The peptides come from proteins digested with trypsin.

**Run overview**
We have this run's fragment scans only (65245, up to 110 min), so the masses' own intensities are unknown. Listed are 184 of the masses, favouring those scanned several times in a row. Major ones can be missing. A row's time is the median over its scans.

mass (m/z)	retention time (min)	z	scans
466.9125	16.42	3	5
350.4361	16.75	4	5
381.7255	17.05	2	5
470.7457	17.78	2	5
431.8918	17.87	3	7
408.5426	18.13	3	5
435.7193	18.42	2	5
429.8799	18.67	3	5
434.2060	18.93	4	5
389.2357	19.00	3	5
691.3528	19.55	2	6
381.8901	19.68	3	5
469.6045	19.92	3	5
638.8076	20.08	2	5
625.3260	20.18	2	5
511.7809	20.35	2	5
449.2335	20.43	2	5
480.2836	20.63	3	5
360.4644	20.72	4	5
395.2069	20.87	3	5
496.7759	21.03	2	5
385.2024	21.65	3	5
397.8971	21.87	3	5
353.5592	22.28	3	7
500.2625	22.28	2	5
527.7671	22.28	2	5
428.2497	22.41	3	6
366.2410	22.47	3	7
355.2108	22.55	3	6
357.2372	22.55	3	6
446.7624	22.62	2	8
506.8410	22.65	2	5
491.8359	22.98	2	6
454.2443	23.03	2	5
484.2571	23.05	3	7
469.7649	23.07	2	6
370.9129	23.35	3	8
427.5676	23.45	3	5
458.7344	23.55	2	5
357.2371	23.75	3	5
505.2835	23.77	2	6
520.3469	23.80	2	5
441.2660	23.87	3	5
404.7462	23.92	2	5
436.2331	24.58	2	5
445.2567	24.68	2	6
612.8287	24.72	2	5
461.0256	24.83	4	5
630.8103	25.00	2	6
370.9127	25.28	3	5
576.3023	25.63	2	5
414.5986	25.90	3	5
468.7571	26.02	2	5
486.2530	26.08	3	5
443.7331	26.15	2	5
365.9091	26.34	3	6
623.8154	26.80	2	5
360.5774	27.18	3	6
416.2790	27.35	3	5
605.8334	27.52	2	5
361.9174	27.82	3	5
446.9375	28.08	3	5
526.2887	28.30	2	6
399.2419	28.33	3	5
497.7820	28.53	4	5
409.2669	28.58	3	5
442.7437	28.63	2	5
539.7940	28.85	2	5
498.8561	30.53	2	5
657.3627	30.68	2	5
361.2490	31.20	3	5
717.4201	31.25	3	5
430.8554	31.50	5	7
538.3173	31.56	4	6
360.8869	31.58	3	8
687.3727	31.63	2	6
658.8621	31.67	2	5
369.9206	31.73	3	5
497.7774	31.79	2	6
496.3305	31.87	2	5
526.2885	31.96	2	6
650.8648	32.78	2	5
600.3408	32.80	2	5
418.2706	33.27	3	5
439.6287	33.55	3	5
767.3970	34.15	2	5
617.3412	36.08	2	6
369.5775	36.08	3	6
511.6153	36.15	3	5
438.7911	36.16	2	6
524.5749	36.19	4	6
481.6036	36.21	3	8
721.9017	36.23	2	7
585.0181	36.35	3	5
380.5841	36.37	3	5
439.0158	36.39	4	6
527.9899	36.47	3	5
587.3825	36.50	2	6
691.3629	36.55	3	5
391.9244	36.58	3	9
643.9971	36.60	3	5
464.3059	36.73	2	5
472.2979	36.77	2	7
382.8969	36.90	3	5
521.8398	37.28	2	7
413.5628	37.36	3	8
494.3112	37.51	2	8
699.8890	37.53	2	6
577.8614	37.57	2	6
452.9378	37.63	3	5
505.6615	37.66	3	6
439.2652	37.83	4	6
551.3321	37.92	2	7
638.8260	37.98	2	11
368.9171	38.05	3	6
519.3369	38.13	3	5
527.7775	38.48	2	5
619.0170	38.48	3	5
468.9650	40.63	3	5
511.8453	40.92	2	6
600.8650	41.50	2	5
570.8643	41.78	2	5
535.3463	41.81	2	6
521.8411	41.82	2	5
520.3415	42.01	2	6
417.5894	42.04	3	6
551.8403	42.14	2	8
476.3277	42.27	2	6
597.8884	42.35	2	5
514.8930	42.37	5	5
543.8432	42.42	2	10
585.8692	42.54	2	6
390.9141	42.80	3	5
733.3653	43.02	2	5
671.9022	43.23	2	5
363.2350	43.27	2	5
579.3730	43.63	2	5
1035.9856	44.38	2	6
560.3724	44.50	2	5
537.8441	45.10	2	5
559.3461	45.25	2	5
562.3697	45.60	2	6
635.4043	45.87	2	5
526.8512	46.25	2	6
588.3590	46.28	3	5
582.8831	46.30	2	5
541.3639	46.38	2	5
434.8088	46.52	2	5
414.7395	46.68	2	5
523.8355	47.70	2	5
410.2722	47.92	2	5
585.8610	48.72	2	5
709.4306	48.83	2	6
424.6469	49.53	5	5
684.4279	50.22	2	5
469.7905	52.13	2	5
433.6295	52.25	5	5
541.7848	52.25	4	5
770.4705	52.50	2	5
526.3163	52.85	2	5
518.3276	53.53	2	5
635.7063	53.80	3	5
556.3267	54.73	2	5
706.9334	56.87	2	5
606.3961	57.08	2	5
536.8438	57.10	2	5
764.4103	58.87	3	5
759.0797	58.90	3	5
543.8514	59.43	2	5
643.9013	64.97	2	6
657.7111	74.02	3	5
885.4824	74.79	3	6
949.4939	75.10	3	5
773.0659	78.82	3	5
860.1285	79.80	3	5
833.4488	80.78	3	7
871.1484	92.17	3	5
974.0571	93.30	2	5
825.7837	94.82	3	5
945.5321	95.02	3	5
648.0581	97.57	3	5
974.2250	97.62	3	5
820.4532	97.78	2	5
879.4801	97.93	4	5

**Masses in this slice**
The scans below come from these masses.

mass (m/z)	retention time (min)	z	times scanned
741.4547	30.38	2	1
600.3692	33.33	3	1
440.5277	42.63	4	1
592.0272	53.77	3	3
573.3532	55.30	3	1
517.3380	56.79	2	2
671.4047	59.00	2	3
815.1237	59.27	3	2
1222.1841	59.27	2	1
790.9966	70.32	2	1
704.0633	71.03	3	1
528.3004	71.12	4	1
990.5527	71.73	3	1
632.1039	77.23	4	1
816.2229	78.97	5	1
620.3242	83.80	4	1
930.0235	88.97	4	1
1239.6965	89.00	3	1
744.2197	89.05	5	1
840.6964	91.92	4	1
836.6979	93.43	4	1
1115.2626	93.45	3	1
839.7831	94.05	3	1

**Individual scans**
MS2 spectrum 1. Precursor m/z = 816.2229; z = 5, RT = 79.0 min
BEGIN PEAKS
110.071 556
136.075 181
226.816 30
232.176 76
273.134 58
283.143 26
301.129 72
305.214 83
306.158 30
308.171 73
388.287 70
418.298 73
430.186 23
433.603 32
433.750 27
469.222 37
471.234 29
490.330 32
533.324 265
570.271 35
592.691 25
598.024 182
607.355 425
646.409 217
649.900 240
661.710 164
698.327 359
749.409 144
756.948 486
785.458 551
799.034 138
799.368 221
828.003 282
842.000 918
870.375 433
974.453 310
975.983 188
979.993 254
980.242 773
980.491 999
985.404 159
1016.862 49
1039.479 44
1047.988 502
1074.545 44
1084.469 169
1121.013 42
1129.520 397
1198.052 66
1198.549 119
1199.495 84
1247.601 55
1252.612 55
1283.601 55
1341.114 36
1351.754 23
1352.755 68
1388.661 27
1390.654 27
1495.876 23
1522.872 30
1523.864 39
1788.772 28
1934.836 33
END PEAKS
Identified fragments: {"y2": 306.158, "y3": 469.222, "y4": 570.271, "y5": 698.327, "y7": 870.375, "y8": 985.404, "y9": 1084.469, "y10": 1199.495, "y14^2+": 974.453, "y15^2+": 1047.988, "y16^2+": 1129.520, "y17^2+": 1198.052, "y17^3+": 799.034, "b1": 418.298, "b2": 533.324, "b3": 646.409, "b6^2+": 649.900, "b8^2+": 756.948, "b9^2+": 785.458, "b10^2+": 842.000, "b11^3+": 607.355, "b12^3+": 661.710, "y15-NH3^2+": 1039.479, "y16-NH3^2+": 1121.013, "internal HY-CO": 273.134, "internal HY": 301.129, "internal GLH": 308.171, "internal GLHY": 471.234, "internal GK(+304.21)": 490.330, "internal SDNK(+304.21)": 749.409, "imm(H)": 110.071, "imm(Y)": 136.075, "tag ion": 305.214, "y17^3+ isotope": 799.368, "y17^2+ isotope": 1198.549}
Likeliest peptide: (+304.21)-LDLYGK(+304.21)VDGLHYFSDNK(+304.21)DVDGDQTYMR, high

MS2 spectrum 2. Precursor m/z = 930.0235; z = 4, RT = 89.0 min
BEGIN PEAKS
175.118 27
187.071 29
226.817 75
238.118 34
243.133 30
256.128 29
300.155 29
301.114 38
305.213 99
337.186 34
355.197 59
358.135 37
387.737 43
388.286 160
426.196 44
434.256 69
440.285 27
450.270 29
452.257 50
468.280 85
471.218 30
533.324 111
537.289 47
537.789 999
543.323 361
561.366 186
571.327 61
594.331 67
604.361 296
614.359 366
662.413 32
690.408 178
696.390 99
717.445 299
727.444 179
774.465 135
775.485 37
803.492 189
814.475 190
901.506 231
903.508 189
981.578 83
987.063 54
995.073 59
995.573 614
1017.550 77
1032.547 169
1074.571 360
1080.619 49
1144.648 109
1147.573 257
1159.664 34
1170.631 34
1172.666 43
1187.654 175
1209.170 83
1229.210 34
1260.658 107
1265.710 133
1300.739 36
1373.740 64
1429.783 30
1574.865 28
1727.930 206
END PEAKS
Identified fragments: {"y1": 175.118, "y5": 543.323, "y6": 614.359, "y7": 727.444, "y8": 814.475, "y9": 901.506, "y10": 1032.547, "y11": 1147.573, "y12": 1260.658, "y13": 1373.740, "y17": 1727.930, "y18^2+": 1080.619, "y20^2+": 1144.648, "y21^2+": 1209.170, "y22^2+": 1265.710, "b1": 434.256, "b2": 533.324, "b3": 604.361, "b4": 717.445, "b5": 774.465, "b6": 903.508, "b7": 1017.550, "b8": 1074.571, "b9": 1187.654, "b10": 1300.739, "b11": 1429.783, "b14^2+": 995.573, "b18^2+": 1172.666, "b19^2+": 1229.210, "b9-NH3": 1170.631, "b14-NH3^2+": 987.063, "a9": 1159.664, "internal GE": 187.071, "internal PGT-H2O": 238.118, "internal IE": 243.133, "internal PGT": 256.128, "internal LGE": 300.155, "internal GEN": 301.114, "internal PGTV": 355.197, "internal GENG": 358.135, "internal PGTVL": 468.280, "internal GAK(+304.21)": 561.366, "internal EGAK(+304.21)": 690.408, "tag ion": 305.213}
Likeliest peptide: (+304.21)-EVALGENGIIEGAK(+304.21)PGTVLIDMSSIAPLASR, high

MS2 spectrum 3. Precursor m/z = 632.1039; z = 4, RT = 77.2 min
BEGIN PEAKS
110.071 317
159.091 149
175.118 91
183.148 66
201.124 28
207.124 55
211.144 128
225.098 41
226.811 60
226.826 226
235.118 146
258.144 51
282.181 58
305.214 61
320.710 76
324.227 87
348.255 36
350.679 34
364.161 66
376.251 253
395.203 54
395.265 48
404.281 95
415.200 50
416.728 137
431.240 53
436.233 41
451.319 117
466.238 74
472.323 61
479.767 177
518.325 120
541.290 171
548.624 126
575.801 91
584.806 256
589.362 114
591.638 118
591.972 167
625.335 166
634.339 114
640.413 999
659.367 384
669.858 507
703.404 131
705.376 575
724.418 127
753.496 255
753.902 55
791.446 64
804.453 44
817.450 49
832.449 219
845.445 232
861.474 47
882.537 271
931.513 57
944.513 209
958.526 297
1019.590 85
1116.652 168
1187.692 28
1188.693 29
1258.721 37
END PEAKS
Identified fragments: {"y1": 175.118, "y4": 472.323, "y6": 640.413, "y6^2+": 320.710, "y7": 753.496, "y8": 882.537, "y9": 1019.590, "y10": 1116.652, "y11": 1187.692, "y12": 1258.721, "y15^2+": 791.446, "b1": 376.251, "b4": 659.367, "b5": 845.445, "b6": 944.513, "b7^2+": 541.290, "b8^2+": 584.806, "b9^2+": 634.339, "b10^2+": 669.858, "b11^2+": 705.376, "b12^2+": 753.902, "b13^3+": 548.624, "b14^3+": 591.638, "b8-H2O^2+": 575.801, "b9-H2O^2+": 625.335, "a1": 348.255, "a5": 817.450, "internal LP-CO": 183.148, "internal PH-CO": 207.124, "internal LP": 211.144, "internal HS": 225.098, "internal PH": 235.118, "internal SVA": 258.144, "internal LPA": 282.181, "internal PHE": 364.161, "internal HSVA": 395.203, "internal LPAL": 395.265, "internal EWV": 415.200, "imm(H)": 110.071, "imm(W)": 159.091, "tag ion": 305.214, "b14^3+ isotope": 591.972, "y11 isotope": 1188.693}
Likeliest peptide: (+304.21)-APGEWVHSVAAPHELPALLAR, high

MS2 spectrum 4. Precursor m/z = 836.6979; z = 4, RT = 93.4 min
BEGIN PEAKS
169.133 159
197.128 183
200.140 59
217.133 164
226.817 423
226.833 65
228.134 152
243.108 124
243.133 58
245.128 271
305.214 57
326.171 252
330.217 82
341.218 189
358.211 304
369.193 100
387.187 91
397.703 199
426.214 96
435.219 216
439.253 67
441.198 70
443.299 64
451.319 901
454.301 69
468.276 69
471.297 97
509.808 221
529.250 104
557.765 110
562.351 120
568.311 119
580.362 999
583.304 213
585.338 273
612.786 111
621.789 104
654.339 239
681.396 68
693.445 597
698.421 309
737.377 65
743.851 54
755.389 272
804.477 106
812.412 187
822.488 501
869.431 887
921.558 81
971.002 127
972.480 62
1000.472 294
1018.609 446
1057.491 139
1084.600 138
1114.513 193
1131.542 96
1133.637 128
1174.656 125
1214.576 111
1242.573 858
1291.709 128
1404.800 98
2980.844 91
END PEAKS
Identified fragments: {"y1": 451.319, "y2": 580.362, "y3": 693.445, "y4": 822.488, "y5": 921.558, "y6": 1018.609, "y6^2+": 509.808, "y7": 1133.637, "y9": 1291.709, "y10": 1404.800, "b1": 468.276, "b2": 583.304, "b3": 654.339, "b4": 755.389, "b5": 812.412, "b6": 869.431, "b7": 1000.472, "b8": 1057.491, "b9": 1114.513, "b10": 1242.573, "y2-H2O": 562.351, "y4-H2O": 804.477, "b4-H2O": 737.377, "a7": 972.480, "a10": 1214.576, "internal PV-CO": 169.133, "internal PV": 197.128, "internal LN-CO": 200.140, "internal PF-CO": 217.133, "internal LN": 228.134, "internal GGQ": 243.108, "internal EL": 243.133, "internal PF": 245.128, "internal PVE": 326.171, "internal ILN": 341.218, "internal PFI": 358.211, "internal ISAD": 387.187, "internal PVEL": 439.253, "internal DPVE": 441.198, "internal ILNI": 454.301, "internal PFIL": 471.297, "internal PFILN": 585.338, "internal PFILNI": 698.421, "tag ion": 305.214}
Likeliest peptide: (+304.21)-YDATGGMGGQPFILNIISADPVELEK(+304.21), high

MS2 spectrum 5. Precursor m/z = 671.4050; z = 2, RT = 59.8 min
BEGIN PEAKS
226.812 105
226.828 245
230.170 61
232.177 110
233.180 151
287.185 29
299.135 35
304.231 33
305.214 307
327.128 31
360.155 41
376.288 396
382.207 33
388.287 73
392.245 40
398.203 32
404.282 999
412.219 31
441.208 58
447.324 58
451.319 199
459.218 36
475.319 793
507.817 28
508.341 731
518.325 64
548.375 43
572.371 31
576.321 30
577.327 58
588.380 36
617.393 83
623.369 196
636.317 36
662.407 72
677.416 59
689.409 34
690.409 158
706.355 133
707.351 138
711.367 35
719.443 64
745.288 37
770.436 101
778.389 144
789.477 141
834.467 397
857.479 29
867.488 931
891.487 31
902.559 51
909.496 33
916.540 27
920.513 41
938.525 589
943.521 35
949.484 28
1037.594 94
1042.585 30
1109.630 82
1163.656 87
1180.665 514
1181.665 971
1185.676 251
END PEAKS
Identified fragments: {"y1": 451.319, "y2": 508.341, "y3": 623.369, "y4": 770.436, "y5": 867.488, "y6": 938.525, "b1": 404.282, "b2": 475.319, "b3": 572.371, "b4": 719.443, "b5": 834.467, "b6": 891.487, "y6-H2O": 920.513, "a1": 376.288, "a2": 447.324, "internal PFD": 360.155, "tag ion": 305.214}
Likeliest peptide: (+304.21)-VAPFDGK(+304.21), high

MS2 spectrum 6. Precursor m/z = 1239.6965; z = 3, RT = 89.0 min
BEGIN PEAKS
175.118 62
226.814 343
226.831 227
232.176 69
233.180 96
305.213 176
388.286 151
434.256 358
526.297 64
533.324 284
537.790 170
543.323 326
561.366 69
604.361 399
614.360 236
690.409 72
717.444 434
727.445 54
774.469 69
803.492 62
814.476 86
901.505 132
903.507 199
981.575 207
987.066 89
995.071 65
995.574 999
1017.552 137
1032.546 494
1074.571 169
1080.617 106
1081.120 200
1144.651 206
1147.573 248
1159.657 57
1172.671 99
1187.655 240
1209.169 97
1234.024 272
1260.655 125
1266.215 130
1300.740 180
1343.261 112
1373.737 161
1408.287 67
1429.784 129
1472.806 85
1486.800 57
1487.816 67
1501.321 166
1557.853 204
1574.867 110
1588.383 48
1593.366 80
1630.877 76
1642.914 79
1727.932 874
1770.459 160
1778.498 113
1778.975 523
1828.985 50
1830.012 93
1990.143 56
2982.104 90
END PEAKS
Same neutral mass as scan 2, in a different charge state and at about the same time. Shared peaks include scan 2's y10, y11, y12, y13, y17, y18^2+, y20^2+ and y21^2+.
Identified fragments: {"y1": 175.118, "y5": 543.323, "y6": 614.360, "y7": 727.445, "y8": 814.476, "y9": 901.505, "y10": 1032.546, "y11": 1147.573, "y12": 1260.655, "y13": 1373.737, "y14": 1472.806, "y16": 1630.877, "y17": 1727.932, "y18^2+": 1080.617, "y20^2+": 1144.651, "y21^2+": 1209.169, "b1": 434.256, "b2": 533.324, "b3": 604.361, "b4": 717.444, "b5": 774.469, "b6": 903.507, "b7": 1017.552, "b8": 1074.571, "b9": 1187.655, "b10": 1300.740, "b11": 1429.784, "b12": 1486.800, "b13": 1557.853, "b14": 1990.143, "b14^2+": 995.574, "b18^2+": 1172.671, "b21^2+": 1343.261, "y5-NH3": 526.297, "b14-NH3^2+": 987.066, "a9": 1159.657, "precursor-NH3^3+": 1234.024, "internal GAK(+304.21)": 561.366, "internal EGAK(+304.21)": 690.409, "tag ion": 305.213, "y18^2+ isotope": 1081.120, "b12 isotope": 1487.816}
Likeliest peptide: (+304.21)-EVALGENGIIEGAK(+304.21)PGTVLIDMSSIAPLASR, high

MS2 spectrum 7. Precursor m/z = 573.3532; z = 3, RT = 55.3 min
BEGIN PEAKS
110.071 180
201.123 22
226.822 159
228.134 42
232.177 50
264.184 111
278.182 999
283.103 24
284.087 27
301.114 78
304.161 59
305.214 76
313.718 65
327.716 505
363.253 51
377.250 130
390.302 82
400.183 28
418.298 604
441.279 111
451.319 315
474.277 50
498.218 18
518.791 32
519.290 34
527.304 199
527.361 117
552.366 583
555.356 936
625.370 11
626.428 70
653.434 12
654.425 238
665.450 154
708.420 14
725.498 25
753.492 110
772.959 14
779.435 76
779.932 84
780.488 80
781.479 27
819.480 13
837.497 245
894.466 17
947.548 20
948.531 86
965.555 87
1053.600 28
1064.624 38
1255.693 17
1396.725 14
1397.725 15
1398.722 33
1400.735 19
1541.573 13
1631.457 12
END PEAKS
Identified fragments: {"y1": 451.319, "y2": 552.366, "y3": 665.450, "y5": 837.497, "y6": 965.555, "y7": 1064.624, "b1": 418.298, "b2": 555.356, "b2^2+": 278.182, "b3": 654.425, "b3^2+": 327.716, "b4": 753.492, "b4^2+": 377.250, "b5^2+": 441.279, "b7": 1053.600, "b7^2+": 527.304, "y5-H2O": 819.480, "y6-H2O": 947.548, "y6-NH3": 948.531, "y6-H2O^2+": 474.277, "b7-NH3^2+": 518.791, "b9-H2O^2+": 625.370, "a1": 390.302, "a2": 527.361, "a3": 626.428, "a4": 725.498, "internal VQ": 228.134, "internal QGD": 301.114, "internal VQGD": 400.183, "imm(H)": 110.071, "tag ion": 305.214, "b7-NH3^2+ isotope": 519.290}
Likeliest peptide: (+304.21)-IHVVQGDITK(+304.21), high

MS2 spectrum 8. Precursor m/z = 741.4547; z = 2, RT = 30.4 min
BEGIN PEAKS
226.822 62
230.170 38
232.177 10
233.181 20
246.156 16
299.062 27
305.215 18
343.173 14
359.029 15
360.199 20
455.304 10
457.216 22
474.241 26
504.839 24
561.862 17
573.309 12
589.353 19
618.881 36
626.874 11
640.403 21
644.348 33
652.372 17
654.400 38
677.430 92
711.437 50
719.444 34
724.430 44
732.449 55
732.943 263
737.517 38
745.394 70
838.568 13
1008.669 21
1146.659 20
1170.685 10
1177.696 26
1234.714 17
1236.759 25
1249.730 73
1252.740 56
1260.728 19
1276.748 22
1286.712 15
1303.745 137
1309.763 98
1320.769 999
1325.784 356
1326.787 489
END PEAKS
Identified fragments: {"y2": 246.156, "y3": 360.199, "y4": 474.241, "y5": 573.309, "y6": 644.348, "y7": 745.394, "b1": 737.517, "b2": 838.568, "b4": 1008.669, "b4^2+": 504.839, "b5^2+": 561.862, "b6": 1236.759, "b6^2+": 618.881, "b7^2+": 654.400, "y3-NH3": 343.173, "y4-NH3": 457.216, "precursor-H2O^2+": 732.449, "precursor-NH3^2+": 732.943, "tag ion": 305.215}
Likeliest peptide: (+304.21)-K(+304.21)TAVNNAR, high

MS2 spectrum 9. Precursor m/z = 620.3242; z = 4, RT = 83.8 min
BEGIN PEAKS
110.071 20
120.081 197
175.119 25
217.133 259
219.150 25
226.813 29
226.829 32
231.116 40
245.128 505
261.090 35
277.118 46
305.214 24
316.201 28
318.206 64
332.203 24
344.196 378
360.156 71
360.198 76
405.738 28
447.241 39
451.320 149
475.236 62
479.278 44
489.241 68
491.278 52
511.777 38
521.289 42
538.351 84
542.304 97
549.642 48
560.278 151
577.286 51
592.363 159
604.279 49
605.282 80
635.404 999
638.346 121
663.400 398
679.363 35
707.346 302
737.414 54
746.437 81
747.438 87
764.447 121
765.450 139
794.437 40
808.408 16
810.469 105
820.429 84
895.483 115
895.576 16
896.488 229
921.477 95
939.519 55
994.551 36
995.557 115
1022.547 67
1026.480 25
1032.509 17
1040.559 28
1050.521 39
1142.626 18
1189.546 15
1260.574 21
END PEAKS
Identified fragments: {"y1": 175.119, "y6": 542.304, "y7": 679.363, "y8": 808.408, "y10": 1026.480, "y11": 1189.546, "y12": 1260.574, "b2": 491.278, "b3": 638.346, "b4": 737.414, "b5": 794.437, "imm(H)": 110.071, "imm(F)": 120.081, "tag ion": 305.214}
Likeliest peptide: (+304.21)-DAFVGPTLIAYSMEHPGAAAR, fairly high
Probable co-eluting peptide: (+304.21)-SSLAFETLFAEGQR, charge 3, m/z 620.67; its peaks: y3 360.198, b2 479.278, y4 489.241, y5 560.278, b3 592.363, b4 663.400, y6 707.346, b5 810.469, y7 820.429, y8 921.477, b7 1040.559, y9 1050.521

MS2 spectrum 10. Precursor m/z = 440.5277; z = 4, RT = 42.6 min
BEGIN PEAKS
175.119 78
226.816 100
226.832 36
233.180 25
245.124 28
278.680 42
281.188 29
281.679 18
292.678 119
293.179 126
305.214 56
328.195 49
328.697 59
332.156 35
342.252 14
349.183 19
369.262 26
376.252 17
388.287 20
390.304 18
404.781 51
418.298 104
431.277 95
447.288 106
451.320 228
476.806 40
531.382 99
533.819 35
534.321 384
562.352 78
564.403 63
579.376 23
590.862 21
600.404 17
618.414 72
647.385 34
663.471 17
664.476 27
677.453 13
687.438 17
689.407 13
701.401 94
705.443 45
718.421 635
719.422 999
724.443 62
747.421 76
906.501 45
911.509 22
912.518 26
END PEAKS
Identified fragments: {"y1": 451.320, "y2": 579.376, "b1^2+": 369.262, "b2^2+": 404.781, "b4^2+": 476.806, "b5^2+": 534.321, "b6^2+": 590.862, "y2-NH3": 562.352, "y2-NH3^2+": 281.679, "tag ion": 305.214}
Likeliest peptide: (+304.21)-K(+304.21)ASGDLQK(+304.21), fairly high

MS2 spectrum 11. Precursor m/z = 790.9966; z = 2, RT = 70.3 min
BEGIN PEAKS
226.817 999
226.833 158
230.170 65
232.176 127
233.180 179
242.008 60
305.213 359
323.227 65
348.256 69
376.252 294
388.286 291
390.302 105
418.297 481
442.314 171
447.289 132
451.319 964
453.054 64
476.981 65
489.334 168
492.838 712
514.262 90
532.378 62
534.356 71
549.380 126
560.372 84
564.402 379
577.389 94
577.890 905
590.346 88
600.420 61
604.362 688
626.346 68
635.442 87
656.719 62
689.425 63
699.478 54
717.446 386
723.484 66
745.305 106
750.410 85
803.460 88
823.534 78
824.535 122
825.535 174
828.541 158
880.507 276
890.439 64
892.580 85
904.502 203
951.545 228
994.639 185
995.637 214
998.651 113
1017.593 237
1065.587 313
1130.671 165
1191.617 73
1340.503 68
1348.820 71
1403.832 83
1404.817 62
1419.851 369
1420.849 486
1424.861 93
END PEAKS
Identified fragments: {"y1": 451.319, "y2": 564.402, "y5": 892.580, "b1": 376.252, "b2": 447.289, "b3": 560.372, "b4": 689.425, "b5": 803.460, "b6": 904.502, "b7": 1017.593, "b8": 1130.671, "a1": 348.256, "a3": 532.378, "tag ion": 305.213}
Likeliest peptide: (+304.21)-AALQ(+0.98)NTILK(+304.21), high

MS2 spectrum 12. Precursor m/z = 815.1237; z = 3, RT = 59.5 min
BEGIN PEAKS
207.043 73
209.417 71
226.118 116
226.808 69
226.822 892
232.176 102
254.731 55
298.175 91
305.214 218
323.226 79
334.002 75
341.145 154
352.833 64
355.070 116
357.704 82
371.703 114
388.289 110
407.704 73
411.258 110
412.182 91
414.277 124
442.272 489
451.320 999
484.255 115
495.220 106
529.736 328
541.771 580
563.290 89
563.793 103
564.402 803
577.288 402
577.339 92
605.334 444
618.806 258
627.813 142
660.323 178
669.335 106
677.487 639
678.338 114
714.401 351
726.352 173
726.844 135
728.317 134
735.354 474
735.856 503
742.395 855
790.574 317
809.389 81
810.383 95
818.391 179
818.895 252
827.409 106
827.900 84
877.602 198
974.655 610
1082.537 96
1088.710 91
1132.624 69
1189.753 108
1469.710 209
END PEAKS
Identified fragments: {"y1": 451.320, "y2": 564.402, "y3": 677.487, "y4": 790.574, "y5": 877.602, "y6": 974.655, "y7": 1088.710, "y8": 1189.753, "b1": 442.272, "b2": 605.334, "b3": 742.395, "b3^2+": 371.703, "b5^2+": 484.255, "b6": 1082.537, "b6^2+": 541.771, "b7^2+": 577.288, "b8^2+": 627.813, "b9^2+": 678.338, "b10": 1469.710, "b10^2+": 735.354, "b12^2+": 827.409, "b8-H2O^2+": 618.806, "b9-H2O^2+": 669.335, "b10-H2O^2+": 726.352, "b10-NH3^2+": 726.844, "b12-H2O^2+": 818.391, "b12-NH3^2+": 818.895, "a1": 414.277, "a2": 577.339, "a3": 714.401, "internal PQ": 226.118, "internal PSL": 298.175, "internal PQD": 341.145, "internal PSLL": 411.258, "internal PQDA": 412.182, "tag ion": 305.214, "b10^2+ isotope": 735.856}
Likeliest peptide: (+304.21)-HYHPQDATTNPSLLLK(+304.21), high

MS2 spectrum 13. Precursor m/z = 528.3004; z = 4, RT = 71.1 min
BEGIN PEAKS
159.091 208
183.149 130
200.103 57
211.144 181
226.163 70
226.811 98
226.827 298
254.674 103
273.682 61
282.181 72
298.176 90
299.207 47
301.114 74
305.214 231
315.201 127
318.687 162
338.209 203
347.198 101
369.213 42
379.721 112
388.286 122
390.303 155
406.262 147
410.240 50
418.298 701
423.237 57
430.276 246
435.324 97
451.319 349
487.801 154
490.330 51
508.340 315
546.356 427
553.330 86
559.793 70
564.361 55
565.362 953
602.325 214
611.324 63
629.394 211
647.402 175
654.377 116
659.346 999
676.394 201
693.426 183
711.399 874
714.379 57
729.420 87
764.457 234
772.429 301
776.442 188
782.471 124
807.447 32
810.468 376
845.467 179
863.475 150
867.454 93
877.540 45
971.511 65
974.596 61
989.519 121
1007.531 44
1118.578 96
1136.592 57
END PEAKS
Identified fragments: {"y1": 451.319, "y1^2+": 226.163, "y2": 508.340, "y2^2+": 254.674, "y3": 565.362, "y4": 693.426, "y5": 764.457, "y6": 877.540, "y7": 974.596, "y7^2+": 487.801, "b1": 418.298, "b2": 546.356, "b3": 647.402, "b4": 776.442, "b5": 863.475, "b7": 1136.592, "y2-H2O": 490.330, "y4-NH3": 676.394, "b3-H2O": 629.394, "b5-H2O": 845.467, "b7-H2O": 1118.578, "a1": 390.303, "internal PL-CO": 183.149, "internal AQ": 200.103, "internal PL": 211.144, "internal PLA": 282.181, "internal SPL": 298.176, "internal SPLA": 369.213, "internal PLAQ": 410.240, "imm(W)": 159.091, "tag ion": 305.214}
Likeliest peptide: (+304.21)-IQTESWSPLAQGGK(+304.21), high

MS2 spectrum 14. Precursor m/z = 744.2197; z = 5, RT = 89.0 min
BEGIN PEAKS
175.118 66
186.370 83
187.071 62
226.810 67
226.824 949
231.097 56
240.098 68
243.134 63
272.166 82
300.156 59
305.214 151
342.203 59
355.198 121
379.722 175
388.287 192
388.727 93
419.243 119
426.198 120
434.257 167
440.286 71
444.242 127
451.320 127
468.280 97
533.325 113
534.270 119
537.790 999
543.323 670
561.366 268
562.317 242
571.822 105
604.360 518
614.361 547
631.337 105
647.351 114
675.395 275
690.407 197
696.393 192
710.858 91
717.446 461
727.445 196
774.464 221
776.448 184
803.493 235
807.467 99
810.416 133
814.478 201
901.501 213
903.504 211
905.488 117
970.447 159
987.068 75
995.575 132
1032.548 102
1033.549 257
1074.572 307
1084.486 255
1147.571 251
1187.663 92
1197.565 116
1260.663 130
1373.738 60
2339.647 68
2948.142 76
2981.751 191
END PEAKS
The same neutral mass as scan 2, at another charge and at about the same time. The peaks in common include that scan's y6, y7, y8, y9, y10, y11, y12 and y13.
Identified fragments: {"y1": 175.118, "y5": 543.323, "y5^2+": 272.166, "y6": 614.361, "y7": 727.445, "y8": 814.478, "y9": 901.501, "y10": 1032.548, "y11": 1147.571, "y12": 1260.663, "y13": 1373.738, "b1": 434.257, "b2": 533.325, "b3": 604.360, "b4": 717.446, "b5": 774.464, "b6": 903.504, "b8": 1074.572, "b9": 1187.663, "b14^2+": 995.575, "b14-NH3^2+": 987.068, "internal LGE": 300.156, "internal LID": 342.203, "internal PGTV": 355.198, "internal PGTVL": 468.280, "internal GAK(+304.21)": 561.366, "internal EGAK(+304.21)": 690.407, "tag ion": 305.214}
Likeliest peptide: (+304.21)-EVALGENGIIEGAK(+304.21)PGTVLIDMSSIAPLASR, high

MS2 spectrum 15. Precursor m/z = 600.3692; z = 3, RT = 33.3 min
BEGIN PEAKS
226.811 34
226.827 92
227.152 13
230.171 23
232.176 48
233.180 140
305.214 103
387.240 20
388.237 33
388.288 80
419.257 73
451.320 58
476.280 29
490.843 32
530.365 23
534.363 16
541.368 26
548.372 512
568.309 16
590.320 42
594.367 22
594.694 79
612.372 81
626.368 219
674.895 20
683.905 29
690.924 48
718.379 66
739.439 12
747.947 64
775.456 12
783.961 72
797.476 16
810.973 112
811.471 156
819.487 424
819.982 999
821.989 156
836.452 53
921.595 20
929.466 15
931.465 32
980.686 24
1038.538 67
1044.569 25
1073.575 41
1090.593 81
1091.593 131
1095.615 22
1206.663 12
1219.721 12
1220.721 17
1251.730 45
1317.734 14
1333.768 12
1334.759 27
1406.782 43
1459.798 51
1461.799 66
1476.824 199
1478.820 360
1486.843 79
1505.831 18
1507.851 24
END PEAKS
Identified fragments: {"y1": 451.320, "y2": 548.372, "y3": 980.686, "y3^2+": 490.843, "y4^2+": 541.368, "y7^2+": 690.924, "b1": 419.257, "b2": 476.280, "b3": 590.320, "b4": 718.379, "b6": 1251.730, "b6^2+": 626.368, "b7^2+": 674.895, "y2-H2O": 530.365, "precursor-H2O^3+": 594.367, "precursor-NH3^3+": 594.694, "tag ion": 305.214}
Likeliest peptide: (+304.21)-NGNQTK(+304.21)PK(+304.21), high

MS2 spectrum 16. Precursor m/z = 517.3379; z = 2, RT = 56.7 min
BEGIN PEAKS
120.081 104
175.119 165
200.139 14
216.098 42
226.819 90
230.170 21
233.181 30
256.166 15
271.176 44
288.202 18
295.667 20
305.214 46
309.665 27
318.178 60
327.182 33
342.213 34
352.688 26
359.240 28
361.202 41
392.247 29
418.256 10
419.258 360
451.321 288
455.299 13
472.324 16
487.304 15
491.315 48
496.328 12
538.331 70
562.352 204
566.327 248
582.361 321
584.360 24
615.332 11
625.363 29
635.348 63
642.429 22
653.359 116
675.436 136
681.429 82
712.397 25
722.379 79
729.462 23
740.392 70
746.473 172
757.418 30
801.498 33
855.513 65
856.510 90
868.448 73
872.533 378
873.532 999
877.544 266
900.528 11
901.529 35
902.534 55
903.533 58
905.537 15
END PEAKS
Identified fragments: {"y1": 175.119, "y2": 288.202, "y3": 359.240, "y4": 472.324, "y6": 642.429, "b1": 392.247, "b2": 491.315, "b3": 562.352, "b4": 675.436, "b5": 746.473, "y2-NH3": 271.176, "y3-NH3": 342.213, "y4-NH3": 455.299, "tag ion": 305.214}
Likeliest peptide: (+304.21)-SVAIALR, high
Probable co-eluting peptide: (+304.21)-NFSSQVMK(+304.21), charge 3, m/z 516.96; its peaks: y1 451.321, b2 566.327, y2 582.361, b3 653.359, y3 681.429, b4 740.392, b5 868.448

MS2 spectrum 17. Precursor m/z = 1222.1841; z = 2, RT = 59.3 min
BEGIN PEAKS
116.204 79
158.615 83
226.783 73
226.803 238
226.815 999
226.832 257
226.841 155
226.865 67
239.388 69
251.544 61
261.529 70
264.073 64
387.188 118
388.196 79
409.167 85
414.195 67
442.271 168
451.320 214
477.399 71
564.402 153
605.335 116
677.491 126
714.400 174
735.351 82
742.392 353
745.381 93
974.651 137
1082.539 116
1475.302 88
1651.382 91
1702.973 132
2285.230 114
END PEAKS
The same neutral mass as scan 12, in a different charge state and at about the same time. The peaks in common include scan 12's b2, b3, b6, b10^2+, y1, y2, y3 and y6.
Identified fragments: {"y1": 451.320, "y2": 564.402, "y3": 677.491, "y6": 974.651, "b1": 442.271, "b2": 605.335, "b3": 742.392, "b6": 1082.539, "b10^2+": 735.351, "a3": 714.400, "internal TTNP": 414.195}
Likeliest peptide: (+304.21)-HYHPQDATTNPSLLLK(+304.21), high

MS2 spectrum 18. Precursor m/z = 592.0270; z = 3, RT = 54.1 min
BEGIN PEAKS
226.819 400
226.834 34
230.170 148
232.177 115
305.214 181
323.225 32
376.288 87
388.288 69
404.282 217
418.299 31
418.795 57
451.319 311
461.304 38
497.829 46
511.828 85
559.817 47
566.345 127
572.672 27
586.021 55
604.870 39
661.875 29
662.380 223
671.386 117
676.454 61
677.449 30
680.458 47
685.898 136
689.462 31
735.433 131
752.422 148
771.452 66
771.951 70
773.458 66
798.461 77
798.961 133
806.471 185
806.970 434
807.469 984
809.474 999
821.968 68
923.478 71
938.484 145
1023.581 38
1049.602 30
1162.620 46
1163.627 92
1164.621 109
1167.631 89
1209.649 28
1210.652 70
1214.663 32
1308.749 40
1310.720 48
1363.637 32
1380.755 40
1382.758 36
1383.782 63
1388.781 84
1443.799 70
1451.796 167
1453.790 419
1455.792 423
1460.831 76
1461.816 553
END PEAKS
Identified fragments: {"y1": 451.319, "y2": 566.345, "y3": 752.422, "y5": 938.484, "y6^2+": 685.898, "b1": 404.282, "b2^2+": 418.795, "b4^2+": 511.828, "b5^2+": 604.870, "b6^2+": 662.380, "a1": 376.288, "precursor-H2O^3+": 586.021, "tag ion": 305.214}
Likeliest peptide: (+304.21)-VK(+304.21)GEWDK(+304.21), high

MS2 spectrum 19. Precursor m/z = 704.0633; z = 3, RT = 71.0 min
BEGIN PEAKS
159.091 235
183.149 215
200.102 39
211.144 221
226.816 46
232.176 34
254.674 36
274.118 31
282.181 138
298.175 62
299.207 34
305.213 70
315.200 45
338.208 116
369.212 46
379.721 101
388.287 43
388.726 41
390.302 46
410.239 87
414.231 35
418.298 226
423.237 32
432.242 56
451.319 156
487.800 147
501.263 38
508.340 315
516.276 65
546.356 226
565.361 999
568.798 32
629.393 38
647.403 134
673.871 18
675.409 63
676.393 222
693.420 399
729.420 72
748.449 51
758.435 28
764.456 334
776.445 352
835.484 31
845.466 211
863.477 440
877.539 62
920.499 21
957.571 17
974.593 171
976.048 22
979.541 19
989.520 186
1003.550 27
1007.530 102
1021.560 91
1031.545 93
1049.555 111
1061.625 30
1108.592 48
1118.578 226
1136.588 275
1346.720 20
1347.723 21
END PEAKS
Same neutral mass as scan 13, at another charge and at about the same time. Recurring here: scan 13's y2, y2^2+, y3, y4, y5, y6, y7 and y7^2+.
Identified fragments: {"y1": 451.319, "y2": 508.340, "y2^2+": 254.674, "y3": 565.361, "y4": 693.420, "y5": 764.456, "y6": 877.539, "y7": 974.593, "y7^2+": 487.800, "y8": 1061.625, "b1": 418.298, "b2": 546.356, "b3": 647.403, "b4": 776.445, "b5": 863.477, "b6": 1049.555, "b7": 1136.588, "b9": 1346.720, "y4-H2O": 675.409, "y4-NH3": 676.393, "y7-NH3": 957.571, "b3-H2O": 629.393, "b4-H2O": 758.435, "b5-H2O": 845.466, "b6-H2O": 1031.545, "b7-H2O": 1118.578, "a1": 390.302, "a4": 748.449, "a5": 835.484, "a6": 1021.560, "a7": 1108.592, "internal PL-CO": 183.149, "internal AQ": 200.102, "internal PL": 211.144, "internal SW": 274.118, "internal PLA": 282.181, "internal SPL": 298.175, "internal SPLA": 369.212, "internal PLAQ": 410.239, "imm(W)": 159.091, "tag ion": 305.213, "b9 isotope": 1347.723}
Likeliest peptide: (+304.21)-IQTESWSPLAQGGK(+304.21), high

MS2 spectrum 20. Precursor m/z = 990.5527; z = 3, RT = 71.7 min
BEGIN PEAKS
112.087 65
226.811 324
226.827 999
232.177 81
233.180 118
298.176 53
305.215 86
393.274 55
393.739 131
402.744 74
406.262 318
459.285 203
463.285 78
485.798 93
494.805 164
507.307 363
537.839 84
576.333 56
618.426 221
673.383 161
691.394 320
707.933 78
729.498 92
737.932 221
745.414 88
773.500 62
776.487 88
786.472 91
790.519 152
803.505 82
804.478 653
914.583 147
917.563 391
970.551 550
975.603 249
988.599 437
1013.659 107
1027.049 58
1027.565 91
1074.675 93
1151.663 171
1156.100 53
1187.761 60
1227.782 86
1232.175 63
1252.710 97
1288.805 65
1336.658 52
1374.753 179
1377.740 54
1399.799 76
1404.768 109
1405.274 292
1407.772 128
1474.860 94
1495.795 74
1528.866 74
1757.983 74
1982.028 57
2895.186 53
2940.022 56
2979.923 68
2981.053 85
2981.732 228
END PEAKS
Identified fragments: {"y19": 1982.028, "y20^2+": 1027.049, "b1": 406.262, "b4": 804.478, "b4^2+": 402.744, "b5": 917.563, "b5^2+": 459.285, "b6": 988.599, "b6^2+": 494.805, "b10^2+": 707.933, "b4-H2O": 786.472, "b4-H2O^2+": 393.739, "b6-H2O^2+": 485.798, "a4": 776.487, "imm(R-NH3)": 112.087}
Likeliest peptide: (+304.21)-TRLEIATVP(+15.99)LDSGARPTLGEPSRGR, very low; alternatively (+304.21)-TRLEIATVPLDSGARPTLGEP(+15.99)SRGR, very low; alternatively (+304.21)-TRLEIATVPLDSGARP(+15.99)TLGEPSRGR, very low

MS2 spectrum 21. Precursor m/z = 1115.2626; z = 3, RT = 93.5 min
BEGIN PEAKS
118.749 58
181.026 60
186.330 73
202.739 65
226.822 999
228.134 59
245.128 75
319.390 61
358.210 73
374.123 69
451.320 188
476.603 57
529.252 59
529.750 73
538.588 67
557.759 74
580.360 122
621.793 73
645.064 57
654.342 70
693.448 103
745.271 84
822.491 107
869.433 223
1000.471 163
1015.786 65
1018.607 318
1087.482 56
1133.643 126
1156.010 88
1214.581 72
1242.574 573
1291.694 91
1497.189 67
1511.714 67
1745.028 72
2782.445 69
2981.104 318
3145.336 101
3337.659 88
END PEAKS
Same neutral mass as scan 4, in a different charge state and at about the same time. Recurring here: scan 4's b10, y1, y2, y3, y4, y6, y7 and y9.
Identified fragments: {"y1": 451.320, "y2": 580.360, "y3": 693.448, "y4": 822.491, "y6": 1018.607, "y7": 1133.643, "y9": 1291.694, "b3": 654.342, "b6": 869.433, "b7": 1000.471, "b10": 1242.574, "a10": 1214.581, "internal LN": 228.134, "internal PF": 245.128, "internal PFI": 358.210}
Likeliest peptide: (+304.21)-YDATGGMGGQPFILNIISADPVELEK(+304.21), fairly high

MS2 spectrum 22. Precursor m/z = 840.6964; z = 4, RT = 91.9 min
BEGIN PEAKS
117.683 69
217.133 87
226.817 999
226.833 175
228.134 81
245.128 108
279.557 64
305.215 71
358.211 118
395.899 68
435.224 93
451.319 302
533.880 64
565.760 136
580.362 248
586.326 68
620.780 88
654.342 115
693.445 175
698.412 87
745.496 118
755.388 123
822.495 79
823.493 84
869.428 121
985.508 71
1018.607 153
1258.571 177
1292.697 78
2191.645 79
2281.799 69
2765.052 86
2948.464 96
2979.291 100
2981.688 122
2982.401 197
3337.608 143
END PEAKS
Compared with scan 21, the neutral mass is about 15.99 Da heavier. The peaks in common include that scan's b3, b6, y1, y2, y3, y4 and y6. Shifted by that mass: scan 21's b10 to 1258.571.
Identified fragments: {"y1": 451.319, "y2": 580.362, "y3": 693.445, "y4": 822.495, "y6": 1018.607, "b3": 654.342, "b4": 755.388, "b6": 869.428, "b10": 1258.571, "internal PFI": 358.211, "tag ion": 305.215}
Likeliest peptide: (+304.21)-YDATGGM(+15.99)GGQPFILNIISADPVELEK(+304.21), fairly high

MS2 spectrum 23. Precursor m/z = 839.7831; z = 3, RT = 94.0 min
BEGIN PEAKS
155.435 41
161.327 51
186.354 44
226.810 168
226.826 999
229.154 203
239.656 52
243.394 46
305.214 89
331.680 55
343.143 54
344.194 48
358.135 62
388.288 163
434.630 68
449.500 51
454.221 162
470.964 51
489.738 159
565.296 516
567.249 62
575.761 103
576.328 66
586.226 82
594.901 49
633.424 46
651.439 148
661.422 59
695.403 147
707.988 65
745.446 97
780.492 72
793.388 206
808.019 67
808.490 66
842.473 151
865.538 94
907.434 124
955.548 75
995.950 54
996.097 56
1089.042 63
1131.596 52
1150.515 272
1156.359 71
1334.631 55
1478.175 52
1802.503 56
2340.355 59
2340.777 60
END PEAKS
Identified fragments: {"y2": 229.154, "b2": 565.296, "b4": 793.388, "b5": 907.434, "b8": 1150.515, "b10": 1334.631, "internal PMN": 343.143, "internal NAGD": 358.135, "internal PMNAGD": 586.226, "internal DK(+304.21)I": 661.422, "internal FDK(+304.21)": 695.403, "internal FDK(+304.21)I": 808.490, "internal FFDK(+304.21)": 842.473, "tag ion": 305.214}
Likeliest peptide: (+304.21)-MEPMNAGDLAFFDK(+304.21)IPL, medium; alternatively (+304.21)-MEPMNAGDIAFFDK(+304.21)IPL, very low

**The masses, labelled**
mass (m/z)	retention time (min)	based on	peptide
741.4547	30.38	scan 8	(+304.21)-K(+304.21)TAVNNAR
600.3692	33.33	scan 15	(+304.21)-NGNQTK(+304.21)PK(+304.21)
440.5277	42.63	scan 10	(+304.21)-K(+304.21)ASGDLQK(+304.21)
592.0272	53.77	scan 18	(+304.21)-VK(+304.21)GEWDK(+304.21)
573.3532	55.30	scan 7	(+304.21)-IHVVQGDITK(+304.21)
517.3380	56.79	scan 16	(+304.21)-SVAIALR
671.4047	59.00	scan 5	(+304.21)-VAPFDGK(+304.21)
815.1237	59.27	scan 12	(+304.21)-HYHPQDATTNPSLLLK(+304.21)
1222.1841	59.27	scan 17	(+304.21)-HYHPQDATTNPSLLLK(+304.21)
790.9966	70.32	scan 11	(+304.21)-AALQ(+0.98)NTILK(+304.21)
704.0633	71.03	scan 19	(+304.21)-IQTESWSPLAQGGK(+304.21)
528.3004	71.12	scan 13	(+304.21)-IQTESWSPLAQGGK(+304.21)
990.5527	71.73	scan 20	(+304.21)-TRLEIATVP(+15.99)LDSGARPTLGEPSRGR (only a guess)
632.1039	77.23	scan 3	(+304.21)-APGEWVHSVAAPHELPALLAR
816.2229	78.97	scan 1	(+304.21)-LDLYGK(+304.21)VDGLHYFSDNK(+304.21)DVDGDQTYMR
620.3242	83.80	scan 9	(+304.21)-DAFVGPTLIAYSMEHPGAAAR
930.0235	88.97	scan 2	(+304.21)-EVALGENGIIEGAK(+304.21)PGTVLIDMSSIAPLASR
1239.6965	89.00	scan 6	(+304.21)-EVALGENGIIEGAK(+304.21)PGTVLIDMSSIAPLASR
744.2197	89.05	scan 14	(+304.21)-EVALGENGIIEGAK(+304.21)PGTVLIDMSSIAPLASR
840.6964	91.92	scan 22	(+304.21)-YDATGGM(+15.99)GGQPFILNIISADPVELEK(+304.21)
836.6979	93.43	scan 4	(+304.21)-YDATGGMGGQPFILNIISADPVELEK(+304.21)
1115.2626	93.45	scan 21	(+304.21)-YDATGGMGGQPFILNIISADPVELEK(+304.21)
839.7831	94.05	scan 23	(+304.21)-MEPMNAGDLAFFDK(+304.21)IPL (I or L uncertain)